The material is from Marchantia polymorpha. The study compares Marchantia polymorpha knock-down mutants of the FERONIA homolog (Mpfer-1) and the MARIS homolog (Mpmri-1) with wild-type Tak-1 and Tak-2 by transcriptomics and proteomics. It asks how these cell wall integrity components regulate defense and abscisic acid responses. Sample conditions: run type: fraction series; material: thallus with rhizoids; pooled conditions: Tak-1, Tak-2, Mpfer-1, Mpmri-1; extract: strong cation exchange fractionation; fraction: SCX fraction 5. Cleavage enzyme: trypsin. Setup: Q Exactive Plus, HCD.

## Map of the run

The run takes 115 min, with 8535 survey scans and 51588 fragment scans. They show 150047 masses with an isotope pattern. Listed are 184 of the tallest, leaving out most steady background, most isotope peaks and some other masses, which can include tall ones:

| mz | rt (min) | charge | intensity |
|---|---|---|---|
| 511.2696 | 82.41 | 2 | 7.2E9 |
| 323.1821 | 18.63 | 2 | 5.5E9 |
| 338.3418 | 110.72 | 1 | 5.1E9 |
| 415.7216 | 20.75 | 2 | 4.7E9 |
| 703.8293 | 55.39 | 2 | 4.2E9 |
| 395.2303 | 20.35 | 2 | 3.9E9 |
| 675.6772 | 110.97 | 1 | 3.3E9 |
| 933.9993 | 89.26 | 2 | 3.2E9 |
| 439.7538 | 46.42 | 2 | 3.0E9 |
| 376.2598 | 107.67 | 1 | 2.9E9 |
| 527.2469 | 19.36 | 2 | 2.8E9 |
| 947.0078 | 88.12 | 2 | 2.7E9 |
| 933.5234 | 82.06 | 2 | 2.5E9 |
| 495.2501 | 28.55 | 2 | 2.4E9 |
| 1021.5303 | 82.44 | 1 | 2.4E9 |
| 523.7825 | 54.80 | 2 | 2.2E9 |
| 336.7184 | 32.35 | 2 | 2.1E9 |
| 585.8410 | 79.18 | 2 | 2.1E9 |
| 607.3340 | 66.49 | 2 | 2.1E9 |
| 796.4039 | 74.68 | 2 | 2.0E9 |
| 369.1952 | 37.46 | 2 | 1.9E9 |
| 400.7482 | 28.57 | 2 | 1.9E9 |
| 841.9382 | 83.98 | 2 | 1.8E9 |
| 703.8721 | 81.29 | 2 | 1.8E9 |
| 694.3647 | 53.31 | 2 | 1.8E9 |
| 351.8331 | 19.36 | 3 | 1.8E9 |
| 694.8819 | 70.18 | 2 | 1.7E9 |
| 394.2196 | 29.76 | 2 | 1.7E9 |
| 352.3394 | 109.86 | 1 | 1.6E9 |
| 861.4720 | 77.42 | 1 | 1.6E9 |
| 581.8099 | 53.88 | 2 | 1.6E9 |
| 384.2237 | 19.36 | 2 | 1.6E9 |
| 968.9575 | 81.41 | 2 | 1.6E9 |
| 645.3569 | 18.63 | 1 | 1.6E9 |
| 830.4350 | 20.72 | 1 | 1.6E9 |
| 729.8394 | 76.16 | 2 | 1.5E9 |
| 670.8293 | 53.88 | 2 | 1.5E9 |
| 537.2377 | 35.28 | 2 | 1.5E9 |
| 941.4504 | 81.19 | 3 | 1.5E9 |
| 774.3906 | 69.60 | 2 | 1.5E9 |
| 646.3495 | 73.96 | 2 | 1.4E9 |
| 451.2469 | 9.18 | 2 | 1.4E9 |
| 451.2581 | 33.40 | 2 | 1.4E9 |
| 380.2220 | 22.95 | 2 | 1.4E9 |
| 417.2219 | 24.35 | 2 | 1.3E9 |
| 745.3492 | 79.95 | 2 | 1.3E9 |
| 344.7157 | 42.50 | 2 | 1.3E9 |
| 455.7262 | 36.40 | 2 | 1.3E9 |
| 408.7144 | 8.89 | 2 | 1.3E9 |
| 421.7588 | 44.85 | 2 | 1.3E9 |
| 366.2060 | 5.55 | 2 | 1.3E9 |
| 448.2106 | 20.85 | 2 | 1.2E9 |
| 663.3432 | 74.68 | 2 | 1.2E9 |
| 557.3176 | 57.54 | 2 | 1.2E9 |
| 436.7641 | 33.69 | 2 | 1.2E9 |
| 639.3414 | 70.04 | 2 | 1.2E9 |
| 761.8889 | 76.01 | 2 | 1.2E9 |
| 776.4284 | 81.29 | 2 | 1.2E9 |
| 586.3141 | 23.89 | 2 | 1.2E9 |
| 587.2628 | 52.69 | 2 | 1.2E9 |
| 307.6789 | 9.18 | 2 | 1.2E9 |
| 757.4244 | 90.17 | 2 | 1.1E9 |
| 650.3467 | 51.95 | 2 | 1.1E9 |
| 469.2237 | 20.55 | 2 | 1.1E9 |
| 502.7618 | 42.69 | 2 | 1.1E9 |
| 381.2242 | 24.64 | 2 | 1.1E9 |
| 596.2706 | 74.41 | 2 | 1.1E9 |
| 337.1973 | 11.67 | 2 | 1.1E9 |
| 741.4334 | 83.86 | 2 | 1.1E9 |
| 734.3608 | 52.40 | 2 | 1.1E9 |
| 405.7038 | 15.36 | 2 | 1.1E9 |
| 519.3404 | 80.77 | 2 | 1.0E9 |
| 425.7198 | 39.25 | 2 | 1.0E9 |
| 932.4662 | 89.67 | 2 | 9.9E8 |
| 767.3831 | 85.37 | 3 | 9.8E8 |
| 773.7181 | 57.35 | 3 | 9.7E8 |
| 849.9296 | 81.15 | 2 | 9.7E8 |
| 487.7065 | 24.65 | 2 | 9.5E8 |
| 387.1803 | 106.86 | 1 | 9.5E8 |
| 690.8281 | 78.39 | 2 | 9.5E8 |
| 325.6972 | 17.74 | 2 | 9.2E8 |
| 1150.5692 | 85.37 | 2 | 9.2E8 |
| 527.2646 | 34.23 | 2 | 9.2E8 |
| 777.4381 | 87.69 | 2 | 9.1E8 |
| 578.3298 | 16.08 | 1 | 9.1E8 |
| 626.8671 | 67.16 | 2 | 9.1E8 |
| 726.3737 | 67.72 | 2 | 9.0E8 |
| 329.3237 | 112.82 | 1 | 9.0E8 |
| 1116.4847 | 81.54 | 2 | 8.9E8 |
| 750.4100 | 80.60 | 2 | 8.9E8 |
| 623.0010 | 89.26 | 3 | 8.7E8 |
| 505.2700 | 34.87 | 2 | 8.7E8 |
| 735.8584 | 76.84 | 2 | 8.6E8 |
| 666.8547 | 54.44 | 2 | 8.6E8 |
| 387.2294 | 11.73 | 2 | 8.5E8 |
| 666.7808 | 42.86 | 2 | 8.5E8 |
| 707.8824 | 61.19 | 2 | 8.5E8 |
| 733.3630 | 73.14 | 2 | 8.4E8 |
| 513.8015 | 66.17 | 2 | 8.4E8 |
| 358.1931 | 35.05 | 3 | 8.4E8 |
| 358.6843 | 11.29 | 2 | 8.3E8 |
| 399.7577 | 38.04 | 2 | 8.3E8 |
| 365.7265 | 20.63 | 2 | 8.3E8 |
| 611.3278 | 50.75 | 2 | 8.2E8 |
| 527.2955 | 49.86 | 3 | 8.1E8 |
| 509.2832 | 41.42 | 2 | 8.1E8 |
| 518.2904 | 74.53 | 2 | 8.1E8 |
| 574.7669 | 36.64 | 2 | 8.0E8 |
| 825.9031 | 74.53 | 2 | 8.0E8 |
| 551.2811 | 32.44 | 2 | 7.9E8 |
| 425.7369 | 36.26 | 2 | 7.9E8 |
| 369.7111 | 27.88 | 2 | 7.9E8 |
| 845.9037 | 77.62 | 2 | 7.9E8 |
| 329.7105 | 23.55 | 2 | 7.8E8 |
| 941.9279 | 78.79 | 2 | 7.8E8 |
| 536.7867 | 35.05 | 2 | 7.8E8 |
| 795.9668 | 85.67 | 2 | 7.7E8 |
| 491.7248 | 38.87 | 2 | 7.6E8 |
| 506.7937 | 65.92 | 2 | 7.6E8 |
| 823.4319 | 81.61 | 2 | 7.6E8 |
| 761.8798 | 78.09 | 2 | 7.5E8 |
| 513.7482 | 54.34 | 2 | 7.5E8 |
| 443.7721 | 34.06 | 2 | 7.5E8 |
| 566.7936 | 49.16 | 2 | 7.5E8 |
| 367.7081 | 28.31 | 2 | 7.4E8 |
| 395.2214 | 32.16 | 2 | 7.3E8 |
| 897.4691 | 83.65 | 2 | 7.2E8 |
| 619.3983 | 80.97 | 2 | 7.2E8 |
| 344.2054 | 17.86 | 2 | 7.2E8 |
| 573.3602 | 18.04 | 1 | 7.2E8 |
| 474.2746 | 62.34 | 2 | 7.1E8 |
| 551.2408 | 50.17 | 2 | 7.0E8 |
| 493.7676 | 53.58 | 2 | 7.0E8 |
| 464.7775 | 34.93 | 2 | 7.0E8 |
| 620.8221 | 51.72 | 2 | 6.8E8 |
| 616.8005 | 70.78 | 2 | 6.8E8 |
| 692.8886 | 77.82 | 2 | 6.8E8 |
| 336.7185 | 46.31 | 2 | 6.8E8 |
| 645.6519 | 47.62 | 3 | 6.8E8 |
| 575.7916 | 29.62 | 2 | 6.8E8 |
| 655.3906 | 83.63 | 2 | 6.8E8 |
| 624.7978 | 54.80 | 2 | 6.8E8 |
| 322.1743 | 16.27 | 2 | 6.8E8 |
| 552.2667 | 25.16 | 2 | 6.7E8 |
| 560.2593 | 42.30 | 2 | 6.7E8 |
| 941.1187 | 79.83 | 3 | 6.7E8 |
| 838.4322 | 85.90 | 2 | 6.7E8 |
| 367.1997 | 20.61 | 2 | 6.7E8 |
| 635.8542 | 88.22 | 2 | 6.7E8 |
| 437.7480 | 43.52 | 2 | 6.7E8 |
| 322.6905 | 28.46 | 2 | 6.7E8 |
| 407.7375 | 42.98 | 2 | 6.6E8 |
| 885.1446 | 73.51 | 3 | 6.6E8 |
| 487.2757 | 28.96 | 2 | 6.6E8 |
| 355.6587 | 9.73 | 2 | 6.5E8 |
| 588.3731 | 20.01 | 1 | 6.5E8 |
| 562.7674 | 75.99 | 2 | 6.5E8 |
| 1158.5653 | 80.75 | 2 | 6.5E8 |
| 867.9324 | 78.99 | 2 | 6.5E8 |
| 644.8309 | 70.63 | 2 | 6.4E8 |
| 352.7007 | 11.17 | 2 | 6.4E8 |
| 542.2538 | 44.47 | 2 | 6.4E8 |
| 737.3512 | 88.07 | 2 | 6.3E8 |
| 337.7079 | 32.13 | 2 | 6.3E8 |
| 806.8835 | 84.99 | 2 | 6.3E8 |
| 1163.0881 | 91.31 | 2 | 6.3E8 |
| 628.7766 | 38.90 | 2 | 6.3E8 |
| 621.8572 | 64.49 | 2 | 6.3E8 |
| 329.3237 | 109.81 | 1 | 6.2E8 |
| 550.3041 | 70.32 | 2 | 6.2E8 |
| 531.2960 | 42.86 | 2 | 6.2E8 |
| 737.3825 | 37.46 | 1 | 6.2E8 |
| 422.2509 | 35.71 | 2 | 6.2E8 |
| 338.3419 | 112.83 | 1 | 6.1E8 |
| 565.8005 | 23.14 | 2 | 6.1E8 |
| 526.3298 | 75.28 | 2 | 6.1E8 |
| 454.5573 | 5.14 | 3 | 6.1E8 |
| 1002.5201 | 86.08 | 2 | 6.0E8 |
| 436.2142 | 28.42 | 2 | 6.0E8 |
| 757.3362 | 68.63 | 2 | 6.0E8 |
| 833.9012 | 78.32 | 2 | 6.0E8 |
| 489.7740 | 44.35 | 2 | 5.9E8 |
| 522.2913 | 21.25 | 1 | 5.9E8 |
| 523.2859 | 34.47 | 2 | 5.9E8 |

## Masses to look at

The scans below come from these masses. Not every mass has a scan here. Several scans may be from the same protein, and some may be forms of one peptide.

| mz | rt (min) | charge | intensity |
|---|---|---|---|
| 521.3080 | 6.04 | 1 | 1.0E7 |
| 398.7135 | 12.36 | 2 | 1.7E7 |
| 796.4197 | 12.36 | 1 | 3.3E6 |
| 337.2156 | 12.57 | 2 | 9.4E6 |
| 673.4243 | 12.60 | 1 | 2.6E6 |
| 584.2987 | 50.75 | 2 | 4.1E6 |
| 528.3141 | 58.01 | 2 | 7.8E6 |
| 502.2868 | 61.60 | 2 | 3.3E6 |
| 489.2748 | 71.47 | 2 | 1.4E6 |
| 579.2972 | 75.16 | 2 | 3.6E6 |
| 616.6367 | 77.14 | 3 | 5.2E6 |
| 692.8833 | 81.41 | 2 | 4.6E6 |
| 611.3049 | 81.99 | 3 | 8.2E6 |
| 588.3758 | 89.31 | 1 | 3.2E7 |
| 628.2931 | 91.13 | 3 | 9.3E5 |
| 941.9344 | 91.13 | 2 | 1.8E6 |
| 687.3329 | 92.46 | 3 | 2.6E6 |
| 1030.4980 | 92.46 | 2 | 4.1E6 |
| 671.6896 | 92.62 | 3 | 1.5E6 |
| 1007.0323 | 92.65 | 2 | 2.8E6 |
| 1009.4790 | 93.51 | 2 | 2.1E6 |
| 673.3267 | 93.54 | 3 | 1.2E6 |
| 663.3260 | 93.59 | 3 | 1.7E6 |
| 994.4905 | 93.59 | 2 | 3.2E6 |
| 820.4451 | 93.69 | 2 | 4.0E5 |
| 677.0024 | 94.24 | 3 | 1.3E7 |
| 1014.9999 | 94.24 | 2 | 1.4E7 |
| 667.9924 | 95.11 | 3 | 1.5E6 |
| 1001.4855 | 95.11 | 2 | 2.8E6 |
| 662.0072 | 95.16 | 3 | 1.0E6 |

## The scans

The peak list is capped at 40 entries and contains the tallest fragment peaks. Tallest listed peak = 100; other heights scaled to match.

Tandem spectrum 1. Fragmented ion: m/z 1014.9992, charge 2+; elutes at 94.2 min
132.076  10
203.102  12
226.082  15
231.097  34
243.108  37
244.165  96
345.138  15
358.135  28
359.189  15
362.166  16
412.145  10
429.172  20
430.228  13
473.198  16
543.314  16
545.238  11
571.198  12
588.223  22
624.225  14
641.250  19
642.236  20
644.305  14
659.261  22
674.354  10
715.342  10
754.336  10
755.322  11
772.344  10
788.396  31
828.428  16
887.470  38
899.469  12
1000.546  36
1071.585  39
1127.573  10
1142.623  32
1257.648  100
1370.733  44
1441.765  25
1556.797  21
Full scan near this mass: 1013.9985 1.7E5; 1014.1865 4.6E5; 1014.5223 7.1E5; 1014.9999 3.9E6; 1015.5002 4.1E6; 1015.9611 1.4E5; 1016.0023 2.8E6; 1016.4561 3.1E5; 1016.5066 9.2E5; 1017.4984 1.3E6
Assignment: TENQDAIDAAIVNMLADPK (99%)
Annotation: 203.10 [a2], 231.10 [b2], 243.11 [int NQ], 244.17 [y2], 345.14 [b3], 358.14 [int NQD], 359.19 [y3], 429.17 [int NQDA], 430.23 [y4], 473.20 [b4], 543.31 [y5], 571.20 [b5-NH3], 588.22 [b5], 641.25 [b6-H2O], 642.24 [b6-NH3], 659.26 [b6], 674.35 [y6], 754.34 [b7-H2O], 755.32 [b7-NH3], 772.34 [b7], 788.40 [y7], 887.47 [y8], 1000.55 [y9], 1071.59 [y10], 1142.62 [y11], 1257.65 [y12], 1370.73 [y13], 1441.77 [y14], 1556.80 [y15]

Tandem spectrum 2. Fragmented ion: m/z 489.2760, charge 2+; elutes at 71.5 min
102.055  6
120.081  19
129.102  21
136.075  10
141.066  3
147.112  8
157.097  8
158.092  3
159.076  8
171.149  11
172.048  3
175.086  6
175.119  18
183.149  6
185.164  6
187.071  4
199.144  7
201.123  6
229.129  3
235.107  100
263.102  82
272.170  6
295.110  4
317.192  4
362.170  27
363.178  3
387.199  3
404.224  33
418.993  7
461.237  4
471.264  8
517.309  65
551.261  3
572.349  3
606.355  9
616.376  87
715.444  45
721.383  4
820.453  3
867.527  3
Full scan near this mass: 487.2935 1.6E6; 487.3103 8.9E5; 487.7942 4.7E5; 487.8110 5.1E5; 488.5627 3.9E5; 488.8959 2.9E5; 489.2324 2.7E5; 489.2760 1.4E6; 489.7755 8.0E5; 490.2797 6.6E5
Assignment: DFVVLSAAR (99%)
Annotation: 120.08 [immonium F], 141.07 [int SA-H2O], 158.09 [y1-NH3], 159.08 [int SA], 171.15 [int VV-CO], 175.12 [y1], 199.14 [int VV], 201.12 [int LS], 229.13 [y2-NH3], 235.11 [a2], 263.10 [b2], 317.19 [y3], 362.17 [b3], 387.20 [y4-NH3], 404.22 [y4], 461.24 [b4], 517.31 [y5], 616.38 [y6], 715.44 [y7]

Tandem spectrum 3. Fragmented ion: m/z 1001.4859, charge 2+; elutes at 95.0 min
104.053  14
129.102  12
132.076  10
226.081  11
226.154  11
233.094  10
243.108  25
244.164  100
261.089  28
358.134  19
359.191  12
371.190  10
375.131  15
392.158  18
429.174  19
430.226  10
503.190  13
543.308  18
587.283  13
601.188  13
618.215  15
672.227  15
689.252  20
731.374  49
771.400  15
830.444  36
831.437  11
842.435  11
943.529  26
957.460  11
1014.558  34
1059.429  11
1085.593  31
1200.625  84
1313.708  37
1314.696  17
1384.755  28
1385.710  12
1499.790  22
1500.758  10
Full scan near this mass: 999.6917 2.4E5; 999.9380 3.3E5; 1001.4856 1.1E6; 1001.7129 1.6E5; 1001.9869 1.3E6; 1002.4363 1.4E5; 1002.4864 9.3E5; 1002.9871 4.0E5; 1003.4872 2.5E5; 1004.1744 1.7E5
Assignment: MENQDAIDAAIVGMLADPK (99%)
Annotation: 104.05 [immonium M], 129.10 [y1-H2O], 226.15 [y2-H2O], 233.09 [a2], 243.11 [int NQ], 244.16 [y2], 261.09 [b2], 358.13 [int NQD], 359.19 [y3], 371.19 [int AIDA], 375.13 [b3], 429.17 [int NQDA], 430.23 [y4], 503.19 [b4], 543.31 [y5], 601.19 [b5-NH3], 618.22 [b5], 672.23 [b6-NH3], 689.25 [b6], 731.37 [y7], 830.44 [y8], 943.53 [y9], 1014.56 [y10], 1059.43 [b10], 1085.59 [y11], 1200.63 [y12], 1313.71 [y13], 1384.76 [y14]

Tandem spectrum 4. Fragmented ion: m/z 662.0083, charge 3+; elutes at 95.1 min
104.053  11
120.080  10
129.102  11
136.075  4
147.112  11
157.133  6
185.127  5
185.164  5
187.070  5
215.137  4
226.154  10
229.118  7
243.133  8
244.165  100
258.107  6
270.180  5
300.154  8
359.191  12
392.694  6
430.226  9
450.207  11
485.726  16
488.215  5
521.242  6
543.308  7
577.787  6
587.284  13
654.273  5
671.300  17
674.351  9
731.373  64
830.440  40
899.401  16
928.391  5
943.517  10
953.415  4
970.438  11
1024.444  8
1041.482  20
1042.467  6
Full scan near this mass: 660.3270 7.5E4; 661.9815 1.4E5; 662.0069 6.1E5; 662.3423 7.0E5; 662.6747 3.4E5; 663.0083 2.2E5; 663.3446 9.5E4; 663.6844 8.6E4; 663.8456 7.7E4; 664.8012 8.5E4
Assignment: IENQDAIDAAIVGMLADPK (99%)
Annotation: 104.05 [immonium M], 129.10 [y1-H2O], 147.11 [y1], 157.13 [int AI-CO], 185.13 [int AI], 187.07 [int DA], 215.14 [a2], 226.15 [y2-H2O], 229.12 [int ID], 243.13 [b2], 244.17 [y2], 258.11 [int DAA], 270.18 [int IVG], 300.15 [int DAI], 359.19 [y3], 430.23 [y4], 543.31 [y5], 654.27 [b6-NH3], 671.30 [b6], 674.35 [y6], 731.37 [y7], 830.44 [y8], 899.40 [b8], 943.52 [y9], 953.42 [b9-NH3], 970.44 [b9], 1024.44 [b10-NH3], 1041.48 [b10]

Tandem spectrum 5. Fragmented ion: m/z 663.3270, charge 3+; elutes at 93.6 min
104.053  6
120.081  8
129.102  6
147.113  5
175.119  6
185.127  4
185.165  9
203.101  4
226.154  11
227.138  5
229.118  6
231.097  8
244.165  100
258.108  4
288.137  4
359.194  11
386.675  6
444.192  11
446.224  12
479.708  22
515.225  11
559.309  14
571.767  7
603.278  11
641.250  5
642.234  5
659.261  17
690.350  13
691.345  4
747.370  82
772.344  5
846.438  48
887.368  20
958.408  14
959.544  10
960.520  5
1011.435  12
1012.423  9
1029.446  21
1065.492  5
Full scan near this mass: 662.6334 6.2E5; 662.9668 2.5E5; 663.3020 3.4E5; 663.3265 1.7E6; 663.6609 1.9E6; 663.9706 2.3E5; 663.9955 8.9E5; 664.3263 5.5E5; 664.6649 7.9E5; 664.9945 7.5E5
Assignment: TENQDAIDAAIVGMLSDPK (99%)
Annotation: 104.05 [immonium M], 129.10 [y1-H2O], 147.11 [y1], 185.13 [int AI], 203.10 [a2], 226.15 [y2-H2O], 227.14 [y2-NH3], 229.12 [int ID], 231.10 [b2], 244.17 [y2], 258.11 [int DAA], 288.14 [int VGM], 359.19 [y3], 446.22 [y4], 559.31 [y5], 641.25 [b6-H2O], 642.23 [b6-NH3], 659.26 [b6], 690.35 [y6], 747.37 [y7], 772.34 [b7], 846.44 [y8], 887.37 [b8], 958.41 [b9], 1011.44 [b10-H2O], 1012.42 [b10-NH3], 1029.45 [b10]

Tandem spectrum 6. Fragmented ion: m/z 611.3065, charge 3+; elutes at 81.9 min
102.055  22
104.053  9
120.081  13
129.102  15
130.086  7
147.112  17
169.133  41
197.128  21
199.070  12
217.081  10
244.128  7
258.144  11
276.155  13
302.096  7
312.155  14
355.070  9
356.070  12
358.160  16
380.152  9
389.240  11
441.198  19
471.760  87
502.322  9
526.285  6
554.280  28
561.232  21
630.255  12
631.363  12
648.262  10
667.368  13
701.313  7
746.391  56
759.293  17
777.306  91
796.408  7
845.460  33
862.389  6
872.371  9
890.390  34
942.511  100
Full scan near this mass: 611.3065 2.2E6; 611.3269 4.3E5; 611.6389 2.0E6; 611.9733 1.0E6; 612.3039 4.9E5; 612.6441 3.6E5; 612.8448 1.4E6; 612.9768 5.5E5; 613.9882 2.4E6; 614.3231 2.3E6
Assignment: KDDAMSELPVDELIEK (99%)
Annotation: 102.06 [immonium E], 104.05 [immonium M], 129.10 [y1-H2O], 130.09 [y1-NH3], 147.11 [y1], 169.13 [int PV-CO], 197.13 [int PV], 199.07 [int SE-H2O], 217.08 [int SE], 244.13 [b2], 258.14 [y2-H2O], 276.16 [y2], 302.10 [int DDA], 312.16 [int PVD], 358.16 [int DEL], 380.15 [b7-H2O++], 389.24 [y3], 441.20 [int PVDE], 471.76 [y8++], 502.32 [y4], 554.28 [int PVDEL], 561.23 [b5], 630.26 [b6-H2O], 631.36 [y5], 648.26 [b6], 667.37 [int PVDELI], 746.39 [y6], 759.29 [b7-H2O], 777.31 [b7], 845.46 [y7], 862.39 [a8], 872.37 [b8-H2O], 890.39 [b8], 942.51 [y8]

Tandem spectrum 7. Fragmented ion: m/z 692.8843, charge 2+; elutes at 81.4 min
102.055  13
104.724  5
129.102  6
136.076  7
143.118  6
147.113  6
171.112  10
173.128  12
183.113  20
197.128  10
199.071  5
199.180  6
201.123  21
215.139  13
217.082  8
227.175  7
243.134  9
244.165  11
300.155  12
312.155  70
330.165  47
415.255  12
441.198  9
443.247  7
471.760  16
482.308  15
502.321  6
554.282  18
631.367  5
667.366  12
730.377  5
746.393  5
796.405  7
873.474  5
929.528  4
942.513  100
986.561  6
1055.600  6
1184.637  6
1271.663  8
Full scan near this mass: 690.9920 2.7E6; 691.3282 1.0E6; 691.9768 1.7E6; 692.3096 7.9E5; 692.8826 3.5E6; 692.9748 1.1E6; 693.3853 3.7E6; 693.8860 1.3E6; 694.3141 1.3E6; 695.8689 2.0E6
Assignment: ISEIPVDELIEK (99%)
Annotation: 102.06 [immonium E], 129.10 [y1-H2O], 147.11 [y1], 173.13 [a2], 183.11 [b2-H2O], 197.13 [int PV], 199.07 [int SE-H2O], 199.18 [int LI-CO], 201.12 [b2], 215.14 [int EI-CO], 217.08 [int SE], 227.18 [int LI], 243.13 [int EI], 312.16 [b3-H2O], 330.17 [b3], 415.26 [a4], 441.20 [int PVDE], 443.25 [b4], 471.76 [y8++], 502.32 [y4], 554.28 [int PVDEL], 631.37 [y5], 667.37 [int PVDELI], 746.39 [y6], 942.51 [y8], 1055.60 [y9], 1184.64 [y10], 1271.66 [y11]

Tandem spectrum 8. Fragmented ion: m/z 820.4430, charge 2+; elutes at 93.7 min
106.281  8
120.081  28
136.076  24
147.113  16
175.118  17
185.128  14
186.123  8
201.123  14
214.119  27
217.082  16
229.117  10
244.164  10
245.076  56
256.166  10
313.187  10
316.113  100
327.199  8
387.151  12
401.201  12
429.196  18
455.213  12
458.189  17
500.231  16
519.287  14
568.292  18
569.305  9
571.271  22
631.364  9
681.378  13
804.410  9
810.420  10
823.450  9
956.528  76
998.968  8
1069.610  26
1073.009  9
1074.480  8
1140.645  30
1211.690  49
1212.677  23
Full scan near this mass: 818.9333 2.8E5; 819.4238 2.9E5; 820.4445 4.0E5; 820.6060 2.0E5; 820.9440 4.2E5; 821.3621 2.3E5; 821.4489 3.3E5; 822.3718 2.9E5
Assignment: DEAIAALPIDELIEK (99%)
Annotation: 147.11 [y1], 185.13 [int AI], 201.12 [int ID-CO], 217.08 [a2], 229.12 [int ID], 245.08 [b2], 256.17 [int AIA], 316.11 [b3], 327.20 [int AIAA], 401.20 [a4], 429.20 [b4], 455.21 [int PIDE], 500.23 [b5], 568.29 [int PIDEL], 571.27 [b6], 631.36 [y5], 681.38 [int PIDELI], 956.53 [y8], 1069.61 [y9], 1140.65 [y10], 1211.69 [y11]

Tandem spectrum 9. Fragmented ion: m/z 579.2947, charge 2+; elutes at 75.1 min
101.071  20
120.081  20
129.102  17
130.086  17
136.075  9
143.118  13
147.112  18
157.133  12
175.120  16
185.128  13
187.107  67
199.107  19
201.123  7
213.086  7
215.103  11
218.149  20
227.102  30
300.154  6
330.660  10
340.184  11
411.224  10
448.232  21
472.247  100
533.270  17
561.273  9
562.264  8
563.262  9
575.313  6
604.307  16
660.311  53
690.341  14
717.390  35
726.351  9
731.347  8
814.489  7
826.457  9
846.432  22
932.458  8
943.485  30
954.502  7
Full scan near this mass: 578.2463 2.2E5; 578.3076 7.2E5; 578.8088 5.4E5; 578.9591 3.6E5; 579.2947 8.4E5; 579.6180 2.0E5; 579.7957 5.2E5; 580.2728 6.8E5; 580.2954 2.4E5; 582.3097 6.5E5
Assignment: DVPELAWEAK (99%)
Annotation: 129.10 [y1-H2O], 130.09 [y1-NH3], 147.11 [y1], 187.11 [a2], 199.11 [int PE-CO], 201.12 [y2-NH3], 215.10 [b2], 218.15 [y2], 227.10 [int PE], 340.18 [int PEL], 411.22 [int PELA], 472.25 [y8++], 533.27 [y4], 604.31 [y5], 717.39 [y6], 846.43 [y7], 943.49 [y8]
Looks chimeric with: IADFNLSNQAPDMAAR, 3+, precursor 578.61. Ions: 175.12 [y1], 185.13 [b2], 300.15 [b3], 448.23 [y4], 563.26 [y5], 660.31 [y6], 731.35 [y7]

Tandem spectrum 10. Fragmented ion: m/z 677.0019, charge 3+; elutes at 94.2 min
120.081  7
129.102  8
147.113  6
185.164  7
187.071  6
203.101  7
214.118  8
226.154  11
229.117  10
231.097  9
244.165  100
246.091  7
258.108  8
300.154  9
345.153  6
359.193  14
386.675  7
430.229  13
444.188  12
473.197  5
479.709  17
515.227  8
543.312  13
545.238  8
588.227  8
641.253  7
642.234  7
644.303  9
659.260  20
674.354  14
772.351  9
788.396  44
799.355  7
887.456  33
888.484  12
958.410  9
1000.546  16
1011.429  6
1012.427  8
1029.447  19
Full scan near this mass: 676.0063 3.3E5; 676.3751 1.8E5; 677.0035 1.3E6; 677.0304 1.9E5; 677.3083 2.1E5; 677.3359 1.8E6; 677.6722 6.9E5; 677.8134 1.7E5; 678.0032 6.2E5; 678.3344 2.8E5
Same neutral mass as scan 1, in a different charge state and at about the same time. The peaks in common include that scan's y2, y3, y4, y5, y6, y7, y8 and y9.
Assignment: TENQDAIDAAIVNMLADPK (99%)
Annotation: 129.10 [y1-H2O], 147.11 [y1], 187.07 [int DA], 203.10 [a2], 214.12 [int VN], 226.15 [y2-H2O], 229.12 [int ID], 231.10 [b2], 244.17 [y2], 246.09 [int NM], 258.11 [int DAA], 300.15 [int DAI], 359.19 [y3], 430.23 [y4], 473.20 [b4], 543.31 [y5], 588.23 [b5], 641.25 [b6-H2O], 642.23 [b6-NH3], 659.26 [b6], 674.35 [y6], 772.35 [b7], 788.40 [y7], 887.46 [y8], 958.41 [b9], 1000.55 [y9], 1011.43 [b10-H2O], 1012.43 [b10-NH3], 1029.45 [b10]

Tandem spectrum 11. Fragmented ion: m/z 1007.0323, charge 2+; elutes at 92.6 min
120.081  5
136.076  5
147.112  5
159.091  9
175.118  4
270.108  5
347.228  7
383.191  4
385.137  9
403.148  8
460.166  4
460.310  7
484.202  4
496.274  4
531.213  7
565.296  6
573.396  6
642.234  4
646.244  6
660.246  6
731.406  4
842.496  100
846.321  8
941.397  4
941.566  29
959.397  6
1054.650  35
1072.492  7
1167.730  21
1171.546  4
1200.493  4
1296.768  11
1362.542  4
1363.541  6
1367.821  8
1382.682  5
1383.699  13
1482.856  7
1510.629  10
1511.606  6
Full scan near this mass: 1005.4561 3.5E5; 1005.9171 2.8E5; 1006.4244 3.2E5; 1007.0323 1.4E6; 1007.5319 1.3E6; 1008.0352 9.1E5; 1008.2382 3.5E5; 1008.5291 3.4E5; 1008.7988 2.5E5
Assignment: WSEQDAEILVPGDIISIK (99%)
Annotation: 147.11 [y1], 159.09 [immonium W], 270.11 [int PGD], 347.23 [y3], 383.19 [int PGDI], 460.17 [int SEQD], 460.31 [y4], 496.27 [int PGDII], 531.21 [b4], 573.40 [y5], 646.24 [b5], 842.50 [y8], 846.32 [b7], 941.40 [b8-H2O], 941.57 [y9], 959.40 [b8], 1054.65 [y10], 1072.49 [b9], 1167.73 [y11], 1171.55 [b10], 1296.77 [y12], 1367.82 [y13], 1482.86 [y14]

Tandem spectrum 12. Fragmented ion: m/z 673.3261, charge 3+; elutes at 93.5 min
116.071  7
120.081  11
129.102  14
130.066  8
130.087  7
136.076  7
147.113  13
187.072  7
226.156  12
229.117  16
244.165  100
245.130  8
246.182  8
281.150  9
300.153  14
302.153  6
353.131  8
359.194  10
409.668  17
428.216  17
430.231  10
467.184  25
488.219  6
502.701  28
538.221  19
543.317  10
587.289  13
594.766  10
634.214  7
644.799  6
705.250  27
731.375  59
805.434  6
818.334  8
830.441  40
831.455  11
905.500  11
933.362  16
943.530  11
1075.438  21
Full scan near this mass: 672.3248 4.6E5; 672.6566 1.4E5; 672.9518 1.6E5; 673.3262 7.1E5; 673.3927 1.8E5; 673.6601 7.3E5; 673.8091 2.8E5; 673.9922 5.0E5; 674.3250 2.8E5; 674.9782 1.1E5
Compared with scan 3, the neutral mass is about 16.00 Da heavier. Recurring here: that scan's y2, y3, y4, y5, y7, y8 and y9. Shifted by that mass: that scan's b5 to 634.21, b6 to 705.25, b10 to 1075.44.
Assignment: M(ox)ENQDAIDAAIVGMLADPK (99%)
Annotation: 129.10 [y1-H2O], 130.09 [y1-NH3], 147.11 [y1], 187.07 [int DA], 226.16 [y2-H2O], 229.12 [int ID], 244.17 [y2], 245.13 [int ML], 300.15 [int DAI], 302.15 [int GML], 359.19 [y3], 428.22 [int QDAI], 430.23 [y4], 543.32 [y5], 634.21 [b5], 705.25 [b6], 731.38 [y7], 818.33 [b7], 830.44 [y8], 933.36 [b8], 943.53 [y9], 1075.44 [b10]

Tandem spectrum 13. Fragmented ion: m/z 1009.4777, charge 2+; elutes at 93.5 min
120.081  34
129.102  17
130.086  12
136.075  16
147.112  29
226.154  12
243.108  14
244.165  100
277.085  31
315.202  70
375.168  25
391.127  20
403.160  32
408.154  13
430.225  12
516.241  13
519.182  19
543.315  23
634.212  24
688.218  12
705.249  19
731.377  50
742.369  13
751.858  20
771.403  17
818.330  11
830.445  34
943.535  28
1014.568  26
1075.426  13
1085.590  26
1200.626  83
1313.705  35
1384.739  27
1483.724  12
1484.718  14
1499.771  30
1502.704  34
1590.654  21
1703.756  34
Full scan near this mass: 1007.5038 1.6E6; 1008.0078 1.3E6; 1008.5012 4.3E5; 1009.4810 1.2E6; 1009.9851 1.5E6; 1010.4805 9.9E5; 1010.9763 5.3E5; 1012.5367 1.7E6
Same neutral mass as scan 12, at another charge and at about the same time. Recurring here: scan 12's b10, y1, y2, y4, y5, y7, y8 and y9.
Assignment: M(ox)ENQDAIDAAIVGMLADPK (98%)
Annotation: 129.10 [y1-H2O], 130.09 [y1-NH3], 147.11 [y1], 226.15 [y2-H2O], 243.11 [int NQ], 244.17 [y2], 277.09 [b2], 391.13 [b3], 430.23 [y4], 519.18 [b4], 543.32 [y5], 634.21 [b5], 688.22 [b6-NH3], 705.25 [b6], 731.38 [y7], 818.33 [b7], 830.45 [y8], 943.54 [y9], 1014.57 [y10], 1075.43 [b10], 1085.59 [y11], 1200.63 [y12], 1313.71 [y13], 1384.74 [y14], 1499.77 [y15]

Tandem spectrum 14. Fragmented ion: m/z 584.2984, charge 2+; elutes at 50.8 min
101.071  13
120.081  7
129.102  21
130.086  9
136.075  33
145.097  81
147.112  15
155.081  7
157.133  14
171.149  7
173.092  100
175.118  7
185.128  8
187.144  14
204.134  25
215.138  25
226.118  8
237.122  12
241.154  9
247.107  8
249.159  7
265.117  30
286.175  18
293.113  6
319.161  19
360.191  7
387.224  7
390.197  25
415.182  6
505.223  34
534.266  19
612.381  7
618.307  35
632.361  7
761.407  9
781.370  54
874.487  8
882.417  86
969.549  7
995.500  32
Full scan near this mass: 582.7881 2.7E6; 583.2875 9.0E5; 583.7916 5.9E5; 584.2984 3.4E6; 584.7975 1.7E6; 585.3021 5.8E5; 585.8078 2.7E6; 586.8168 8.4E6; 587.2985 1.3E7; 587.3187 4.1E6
Assignment: TAITYIDADGK (99%)
Annotation: 129.10 [y1-H2O], 130.09 [y1-NH3], 136.08 [immonium Y], 145.10 [a2], 147.11 [y1], 155.08 [b2-H2O], 157.13 [int AI-CO], 173.09 [b2], 185.13 [int AI], 187.14 [int IT-CO], 204.13 [y2], 215.14 [int IT], 237.12 [int TY-CO], 247.11 [int TY-H2O], 265.12 [int TY], 286.18 [b3], 319.16 [y3], 387.22 [b4], 390.20 [y4], 415.18 [int IDAD], 505.22 [y5], 618.31 [y6], 781.37 [y7], 882.42 [y8], 995.50 [y9]

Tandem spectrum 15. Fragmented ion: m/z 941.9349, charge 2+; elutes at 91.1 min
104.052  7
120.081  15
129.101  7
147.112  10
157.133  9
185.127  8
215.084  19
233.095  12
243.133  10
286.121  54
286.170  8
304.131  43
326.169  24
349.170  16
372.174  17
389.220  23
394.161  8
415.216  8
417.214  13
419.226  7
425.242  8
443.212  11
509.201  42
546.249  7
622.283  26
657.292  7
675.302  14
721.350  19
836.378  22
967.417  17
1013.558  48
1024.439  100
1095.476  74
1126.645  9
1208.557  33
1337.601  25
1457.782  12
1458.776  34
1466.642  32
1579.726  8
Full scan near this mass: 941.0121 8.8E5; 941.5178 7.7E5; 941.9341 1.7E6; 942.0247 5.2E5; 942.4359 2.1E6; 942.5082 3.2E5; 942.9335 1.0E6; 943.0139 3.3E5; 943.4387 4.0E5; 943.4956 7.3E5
Assignment: MTAIEELAGMDVLC(cam)SDK (99%)
Annotation: 104.05 [immonium M], 129.10 [y1-H2O], 147.11 [y1], 157.13 [int AI-CO], 185.13 [int AI], 215.08 [b2-H2O], 233.10 [b2], 243.13 [int IE], 286.12 [b3-H2O], 304.13 [b3], 349.17 [y3], 372.17 [int IEE], 389.22 [a4], 415.22 [int TAIE], 417.21 [b4], 443.21 [int AIEE], 509.20 [y4], 622.28 [y5], 657.29 [b6-H2O], 675.30 [b6], 721.35 [y6], 836.38 [y7], 967.42 [y8], 1024.44 [y9], 1095.48 [y10], 1208.56 [y11], 1337.60 [y12], 1466.64 [y13], 1579.73 [y14]

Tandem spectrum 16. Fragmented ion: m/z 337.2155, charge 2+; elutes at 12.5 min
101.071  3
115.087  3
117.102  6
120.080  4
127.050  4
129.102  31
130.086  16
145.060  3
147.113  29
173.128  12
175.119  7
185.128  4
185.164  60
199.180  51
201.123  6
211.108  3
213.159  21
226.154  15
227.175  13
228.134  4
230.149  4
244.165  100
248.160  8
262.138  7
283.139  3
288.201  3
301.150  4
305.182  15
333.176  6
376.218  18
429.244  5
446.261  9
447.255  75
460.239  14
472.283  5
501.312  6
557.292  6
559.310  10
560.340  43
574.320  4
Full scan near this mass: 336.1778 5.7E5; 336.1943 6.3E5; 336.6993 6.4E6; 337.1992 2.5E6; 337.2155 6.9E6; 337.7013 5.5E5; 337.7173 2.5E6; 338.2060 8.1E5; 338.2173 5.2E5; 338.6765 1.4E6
Assignment: ILAAGTK (98%)
Annotation: 129.10 [y1-H2O], 130.09 [y1-NH3], 147.11 [y1], 185.13 [int LA], 199.18 [a2], 227.18 [b2], 230.15 [y2-H2O], 248.16 [y2], 301.15 [int AAGT], 305.18 [y3], 376.22 [y4], 429.24 [y5-H2O], 447.26 [y5], 560.34 [y6]

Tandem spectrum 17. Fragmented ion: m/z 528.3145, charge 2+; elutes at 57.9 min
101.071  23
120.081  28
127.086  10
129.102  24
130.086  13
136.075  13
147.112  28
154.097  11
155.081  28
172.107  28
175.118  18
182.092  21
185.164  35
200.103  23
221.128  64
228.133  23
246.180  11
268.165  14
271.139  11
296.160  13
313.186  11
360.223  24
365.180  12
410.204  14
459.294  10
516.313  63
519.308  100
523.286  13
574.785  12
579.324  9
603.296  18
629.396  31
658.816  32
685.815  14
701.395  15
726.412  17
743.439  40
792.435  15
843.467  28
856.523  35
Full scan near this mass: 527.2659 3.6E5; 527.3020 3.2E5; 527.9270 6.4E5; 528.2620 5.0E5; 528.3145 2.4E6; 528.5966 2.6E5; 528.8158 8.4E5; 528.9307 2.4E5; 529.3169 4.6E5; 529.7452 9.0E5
Assignment: QALNLGVNVK (99%)
Annotation: 101.07 [a1], 129.10 [y1-H2O], 130.09 [y1-NH3], 147.11 [y1], 172.11 [a2], 182.09 [b2-H2O], 200.10 [b2], 228.13 [int LN], 246.18 [y2], 271.14 [int GVN], 296.16 [b3-NH3], 313.19 [b3], 360.22 [y3], 410.20 [b4-NH3], 459.29 [y4], 516.31 [y5], 519.31 [precursor-H2O++], 523.29 [b5-NH3], 579.32 [b6-H2O], 629.40 [y6], 726.41 [y7-NH3], 743.44 [y7], 792.44 [b8-H2O], 856.52 [y8]

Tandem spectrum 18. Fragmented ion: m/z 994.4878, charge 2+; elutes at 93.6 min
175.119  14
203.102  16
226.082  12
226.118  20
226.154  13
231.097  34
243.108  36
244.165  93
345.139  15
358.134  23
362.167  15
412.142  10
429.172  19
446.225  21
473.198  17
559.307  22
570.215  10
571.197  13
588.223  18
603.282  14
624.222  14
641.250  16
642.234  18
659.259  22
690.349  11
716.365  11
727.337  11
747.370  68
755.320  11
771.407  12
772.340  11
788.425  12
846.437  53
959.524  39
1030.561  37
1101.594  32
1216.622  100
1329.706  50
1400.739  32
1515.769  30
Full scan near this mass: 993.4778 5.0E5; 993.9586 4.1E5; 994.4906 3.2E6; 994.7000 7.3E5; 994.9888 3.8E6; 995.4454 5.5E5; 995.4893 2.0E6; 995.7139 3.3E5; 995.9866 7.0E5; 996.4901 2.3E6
Same neutral mass as scan 5, at another charge and at about the same time. The peaks in common include scan 5's b6, b7, y2, y4, y5, y6, y7 and y8.
Assignment: TENQDAIDAAIVGMLSDPK (99%)
Annotation: 203.10 [a2], 226.15 [y2-H2O], 231.10 [b2], 243.11 [int NQ], 244.17 [y2], 345.14 [b3], 358.13 [int NQD], 429.17 [int NQDA], 446.23 [y4], 473.20 [b4], 559.31 [y5], 570.22 [b5-H2O], 571.20 [b5-NH3], 588.22 [b5], 641.25 [b6-H2O], 642.23 [b6-NH3], 659.26 [b6], 690.35 [y6], 747.37 [y7], 755.32 [b7-NH3], 772.34 [b7], 846.44 [y8], 959.52 [y9], 1030.56 [y10], 1101.59 [y11], 1216.62 [y12], 1329.71 [y13], 1400.74 [y14], 1515.77 [y15]

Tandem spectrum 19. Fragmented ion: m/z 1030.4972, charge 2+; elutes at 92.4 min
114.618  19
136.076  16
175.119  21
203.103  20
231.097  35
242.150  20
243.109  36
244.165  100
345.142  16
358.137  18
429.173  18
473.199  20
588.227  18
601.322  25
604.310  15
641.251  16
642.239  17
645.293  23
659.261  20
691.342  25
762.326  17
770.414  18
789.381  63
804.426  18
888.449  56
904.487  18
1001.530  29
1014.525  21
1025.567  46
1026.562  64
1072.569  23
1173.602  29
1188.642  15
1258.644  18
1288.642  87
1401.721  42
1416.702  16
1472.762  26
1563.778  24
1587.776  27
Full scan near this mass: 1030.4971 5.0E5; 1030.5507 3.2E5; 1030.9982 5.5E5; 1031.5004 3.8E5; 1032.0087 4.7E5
Assignment: TENQDAIDTAIVGMLEDPK (99%)
Annotation: 203.10 [a2], 231.10 [b2], 243.11 [int NQ], 244.17 [y2], 345.14 [b3], 358.14 [int NQD], 429.17 [int NQDA], 473.20 [b4], 588.23 [b5], 601.32 [y5], 641.25 [b6-H2O], 642.24 [b6-NH3], 659.26 [b6], 789.38 [y7], 888.45 [y8], 1001.53 [y9], 1072.57 [y10], 1288.64 [y12], 1401.72 [y13], 1472.76 [y14], 1587.78 [y15]

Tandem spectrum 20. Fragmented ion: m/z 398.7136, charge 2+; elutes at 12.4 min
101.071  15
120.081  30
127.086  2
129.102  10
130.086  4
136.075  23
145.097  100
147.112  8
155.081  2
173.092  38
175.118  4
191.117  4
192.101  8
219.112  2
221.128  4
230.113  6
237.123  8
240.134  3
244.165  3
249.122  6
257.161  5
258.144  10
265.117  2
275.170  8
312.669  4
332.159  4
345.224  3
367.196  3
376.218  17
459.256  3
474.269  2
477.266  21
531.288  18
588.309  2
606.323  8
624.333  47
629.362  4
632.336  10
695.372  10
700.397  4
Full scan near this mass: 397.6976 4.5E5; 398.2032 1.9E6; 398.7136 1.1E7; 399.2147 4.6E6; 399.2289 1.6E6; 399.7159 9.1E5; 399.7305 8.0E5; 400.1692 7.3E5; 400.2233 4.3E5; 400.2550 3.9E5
Assignment: TAFTTQK (99%)
Annotation: 101.07 [immonium Q], 120.08 [immonium F], 129.10 [y1-H2O], 130.09 [y1-NH3], 145.10 [a2], 147.11 [y1], 155.08 [b2-H2O], 173.09 [b2], 191.12 [int AF-CO], 219.11 [int AF], 221.13 [int FT-CO], 230.11 [int TQ], 249.12 [int FT], 257.16 [y2-H2O], 258.14 [y2-NH3], 275.17 [y2], 312.67 [y5++], 376.22 [y3], 459.26 [y4-H2O], 477.27 [y4], 606.32 [y5-H2O], 624.33 [y5], 695.37 [y6]

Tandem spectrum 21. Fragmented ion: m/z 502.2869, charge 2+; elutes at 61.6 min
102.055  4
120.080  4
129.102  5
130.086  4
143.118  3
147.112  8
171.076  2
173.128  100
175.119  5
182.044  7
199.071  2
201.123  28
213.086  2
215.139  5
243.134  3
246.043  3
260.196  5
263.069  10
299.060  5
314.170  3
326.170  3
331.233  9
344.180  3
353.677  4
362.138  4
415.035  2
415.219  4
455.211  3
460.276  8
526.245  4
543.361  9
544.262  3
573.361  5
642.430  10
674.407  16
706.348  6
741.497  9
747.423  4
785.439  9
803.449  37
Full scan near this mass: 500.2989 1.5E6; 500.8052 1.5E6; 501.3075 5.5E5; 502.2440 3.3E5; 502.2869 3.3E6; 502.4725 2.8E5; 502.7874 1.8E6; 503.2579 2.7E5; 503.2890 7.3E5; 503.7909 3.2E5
Assignment: DM(ox)VVLLAAR (90%)
Annotation: 175.12 [y1], 199.07 [b2-CH4SO], 263.07 [b2], 362.14 [b3], 543.36 [y5], 642.43 [y6], 741.50 [y7]

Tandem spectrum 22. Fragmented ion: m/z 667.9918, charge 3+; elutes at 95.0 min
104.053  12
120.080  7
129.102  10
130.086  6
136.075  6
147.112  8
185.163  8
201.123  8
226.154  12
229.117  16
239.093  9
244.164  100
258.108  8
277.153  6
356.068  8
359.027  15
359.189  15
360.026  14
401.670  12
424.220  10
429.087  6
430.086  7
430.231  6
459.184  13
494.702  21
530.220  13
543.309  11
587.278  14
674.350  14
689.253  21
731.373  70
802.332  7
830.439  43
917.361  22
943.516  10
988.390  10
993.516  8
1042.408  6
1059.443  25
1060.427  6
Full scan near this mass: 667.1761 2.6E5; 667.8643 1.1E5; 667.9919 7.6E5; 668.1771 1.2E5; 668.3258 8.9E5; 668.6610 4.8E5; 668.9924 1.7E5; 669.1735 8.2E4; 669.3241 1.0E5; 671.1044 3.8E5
The same neutral mass as scan 3, in a different charge state and at about the same time. Recurring here: that scan's b10, y2, y3, y4, y5, y7, y8 and y9.
Assignment: MENQDAIDAAIVGMLADPK (99%)
Annotation: 104.05 [immonium M], 129.10 [y1-H2O], 130.09 [y1-NH3], 147.11 [y1], 201.12 [int ID-CO], 226.15 [y2-H2O], 229.12 [int ID], 244.16 [y2], 258.11 [int DAA], 359.19 [y3], 430.23 [y4], 543.31 [y5], 674.35 [y6], 689.25 [b6], 731.37 [y7], 802.33 [b7], 830.44 [y8], 917.36 [b8], 943.52 [y9], 988.39 [b9], 1042.41 [b10-NH3], 1059.44 [b10]

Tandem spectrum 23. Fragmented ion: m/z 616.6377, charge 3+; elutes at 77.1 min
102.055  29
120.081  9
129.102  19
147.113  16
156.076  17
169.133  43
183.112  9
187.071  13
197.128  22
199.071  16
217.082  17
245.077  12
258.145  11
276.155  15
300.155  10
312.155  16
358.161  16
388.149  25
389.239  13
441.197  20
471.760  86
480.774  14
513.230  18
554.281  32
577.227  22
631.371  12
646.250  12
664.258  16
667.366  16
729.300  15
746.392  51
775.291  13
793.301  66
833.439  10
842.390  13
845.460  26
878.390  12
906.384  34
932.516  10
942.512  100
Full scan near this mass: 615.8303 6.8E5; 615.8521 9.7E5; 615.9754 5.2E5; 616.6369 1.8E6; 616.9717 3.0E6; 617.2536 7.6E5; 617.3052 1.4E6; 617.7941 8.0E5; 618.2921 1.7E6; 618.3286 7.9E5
Against scan 6, the neutral mass is about 15.99 Da heavier. Shared peaks include that scan's y1, y2, y3, y5, y6, y7, y8 and y8++. Moved by the same mass: that scan's b5 to 577.23, b6 to 664.26, b7 to 793.30, b8 to 906.38.
Assignment: KDDAM(ox)SELPVDELIEK (99%)
Annotation: 102.06 [immonium E], 129.10 [y1-H2O], 147.11 [y1], 169.13 [int PV-CO], 187.07 [int DA], 197.13 [int PV], 199.07 [int SE-H2O], 217.08 [int SE], 245.08 [int DE], 258.15 [y2-H2O], 276.16 [y2], 312.16 [int PVD], 358.16 [int DEL], 388.15 [b7-H2O++], 389.24 [y3], 441.20 [int PVDE], 471.76 [y8++], 513.23 [b5-CH4SO], 554.28 [int PVDEL], 577.23 [b5], 631.37 [y5], 646.25 [b6-H2O], 664.26 [b6], 667.37 [int PVDELI], 729.30 [b7-CH4SO], 746.39 [y6], 775.29 [b7-H2O], 793.30 [b7], 842.39 [b15-H2O++], 845.46 [y7], 878.39 [a8], 906.38 [b8], 942.51 [y8]

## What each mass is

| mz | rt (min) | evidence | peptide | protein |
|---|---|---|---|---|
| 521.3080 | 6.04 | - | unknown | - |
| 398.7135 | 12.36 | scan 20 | TAFTTQK | a variant or close relative of Plasma membrane ATPase (A0A176VXJ0) |
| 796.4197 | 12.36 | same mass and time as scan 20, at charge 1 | TAFTTQK | a variant or close relative of Plasma membrane ATPase (A0A176VXJ0) |
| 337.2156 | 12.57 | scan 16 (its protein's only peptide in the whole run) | ILAAGTK | Fumarylacetoacetase-like C-terminal domain-containing protein (A0A176VD29) (rests on one peptide) |
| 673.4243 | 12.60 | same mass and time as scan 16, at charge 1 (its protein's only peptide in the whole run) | ILAAGTK | Fumarylacetoacetase-like C-terminal domain-containing protein (A0A176VD29) (rests on one peptide) |
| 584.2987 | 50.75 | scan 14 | TAITYIDADGK | Plasma membrane ATPase (A0A176VXJ0) |
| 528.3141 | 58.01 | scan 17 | QALNLGVNVK | Plasma membrane ATPase (A0A176VXJ0) |
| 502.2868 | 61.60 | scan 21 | DM(ox)VVLLAAR | a variant or close relative of Plasma membrane ATPase (A0A176VXJ0) |
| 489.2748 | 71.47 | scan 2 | DFVVLSAAR | a variant or close relative of Plasma membrane ATPase (A0A176VXJ0) |
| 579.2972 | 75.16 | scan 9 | DVPELAWEAK | a variant or close relative of Plasma membrane ATPase (A0A176VXJ0) |
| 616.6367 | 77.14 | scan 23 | KDDAM(ox)SELPVDELIEK | a variant or close relative of Plasma membrane ATPase (A0A176VXJ0) |
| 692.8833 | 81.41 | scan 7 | ISEIPVDELIEK | a variant or close relative of Plasma membrane ATPase (A0A176VXJ0) |
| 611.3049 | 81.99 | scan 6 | KDDAMSELPVDELIEK | a variant or close relative of Plasma membrane ATPase (A0A176VXJ0) |
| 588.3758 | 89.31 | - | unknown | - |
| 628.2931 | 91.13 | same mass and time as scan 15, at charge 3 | MTAIEELAGMDVLC(cam)SDK | a variant or close relative of Plasma membrane ATPase (A0A176VXJ0) |
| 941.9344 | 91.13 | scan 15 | MTAIEELAGMDVLC(cam)SDK | a variant or close relative of Plasma membrane ATPase (A0A176VXJ0) |
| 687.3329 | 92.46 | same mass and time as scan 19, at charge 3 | TENQDAIDTAIVGMLEDPK | a variant or close relative of Plasma membrane ATPase (A0A176VXJ0) |
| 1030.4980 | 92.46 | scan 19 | TENQDAIDTAIVGMLEDPK | a variant or close relative of Plasma membrane ATPase (A0A176VXJ0) |
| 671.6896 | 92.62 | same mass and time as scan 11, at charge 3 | WSEQDAEILVPGDIISIK | a variant or close relative of Plasma membrane ATPase (A0A176VXJ0) |
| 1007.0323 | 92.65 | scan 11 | WSEQDAEILVPGDIISIK | a variant or close relative of Plasma membrane ATPase (A0A176VXJ0) |
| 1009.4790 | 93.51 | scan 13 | M(ox)ENQDAIDAAIVGMLADPK | a variant or close relative of Plasma membrane ATPase (A0A176VXJ0) |
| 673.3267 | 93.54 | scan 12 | M(ox)ENQDAIDAAIVGMLADPK | a variant or close relative of Plasma membrane ATPase (A0A176VXJ0) |
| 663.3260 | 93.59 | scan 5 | TENQDAIDAAIVGMLSDPK | a variant or close relative of Plasma membrane ATPase (A0A176VXJ0) |
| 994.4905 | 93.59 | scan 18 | TENQDAIDAAIVGMLSDPK | a variant or close relative of Plasma membrane ATPase (A0A176VXJ0) |
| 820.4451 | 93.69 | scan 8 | DEAIAALPIDELIEK | a variant or close relative of Plasma membrane ATPase (A0A176VXJ0) |
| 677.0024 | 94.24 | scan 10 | TENQDAIDAAIVNMLADPK | a variant or close relative of Plasma membrane ATPase (A0A176VXJ0) |
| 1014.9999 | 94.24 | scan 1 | TENQDAIDAAIVNMLADPK | a variant or close relative of Plasma membrane ATPase (A0A176VXJ0) |
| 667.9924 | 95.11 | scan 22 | MENQDAIDAAIVGMLADPK | a variant or close relative of Plasma membrane ATPase (A0A176VXJ0) |
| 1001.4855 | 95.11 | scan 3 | MENQDAIDAAIVGMLADPK | a variant or close relative of Plasma membrane ATPase (A0A176VXJ0) |
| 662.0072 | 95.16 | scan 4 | IENQDAIDAAIVGMLADPK | a variant or close relative of Plasma membrane ATPase (A0A176VXJ0) |

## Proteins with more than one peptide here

- Scans 1, 2, 3, 4, 5, 6, 7, 8, 9, 10, 11, 12, 13, 14, 15, 17, 18, 19, 20, 21, 22 and 23: 16 peptides of Plasma membrane ATPase (AXG93_3856s1110, A0A176VXJ0) or of its close relatives.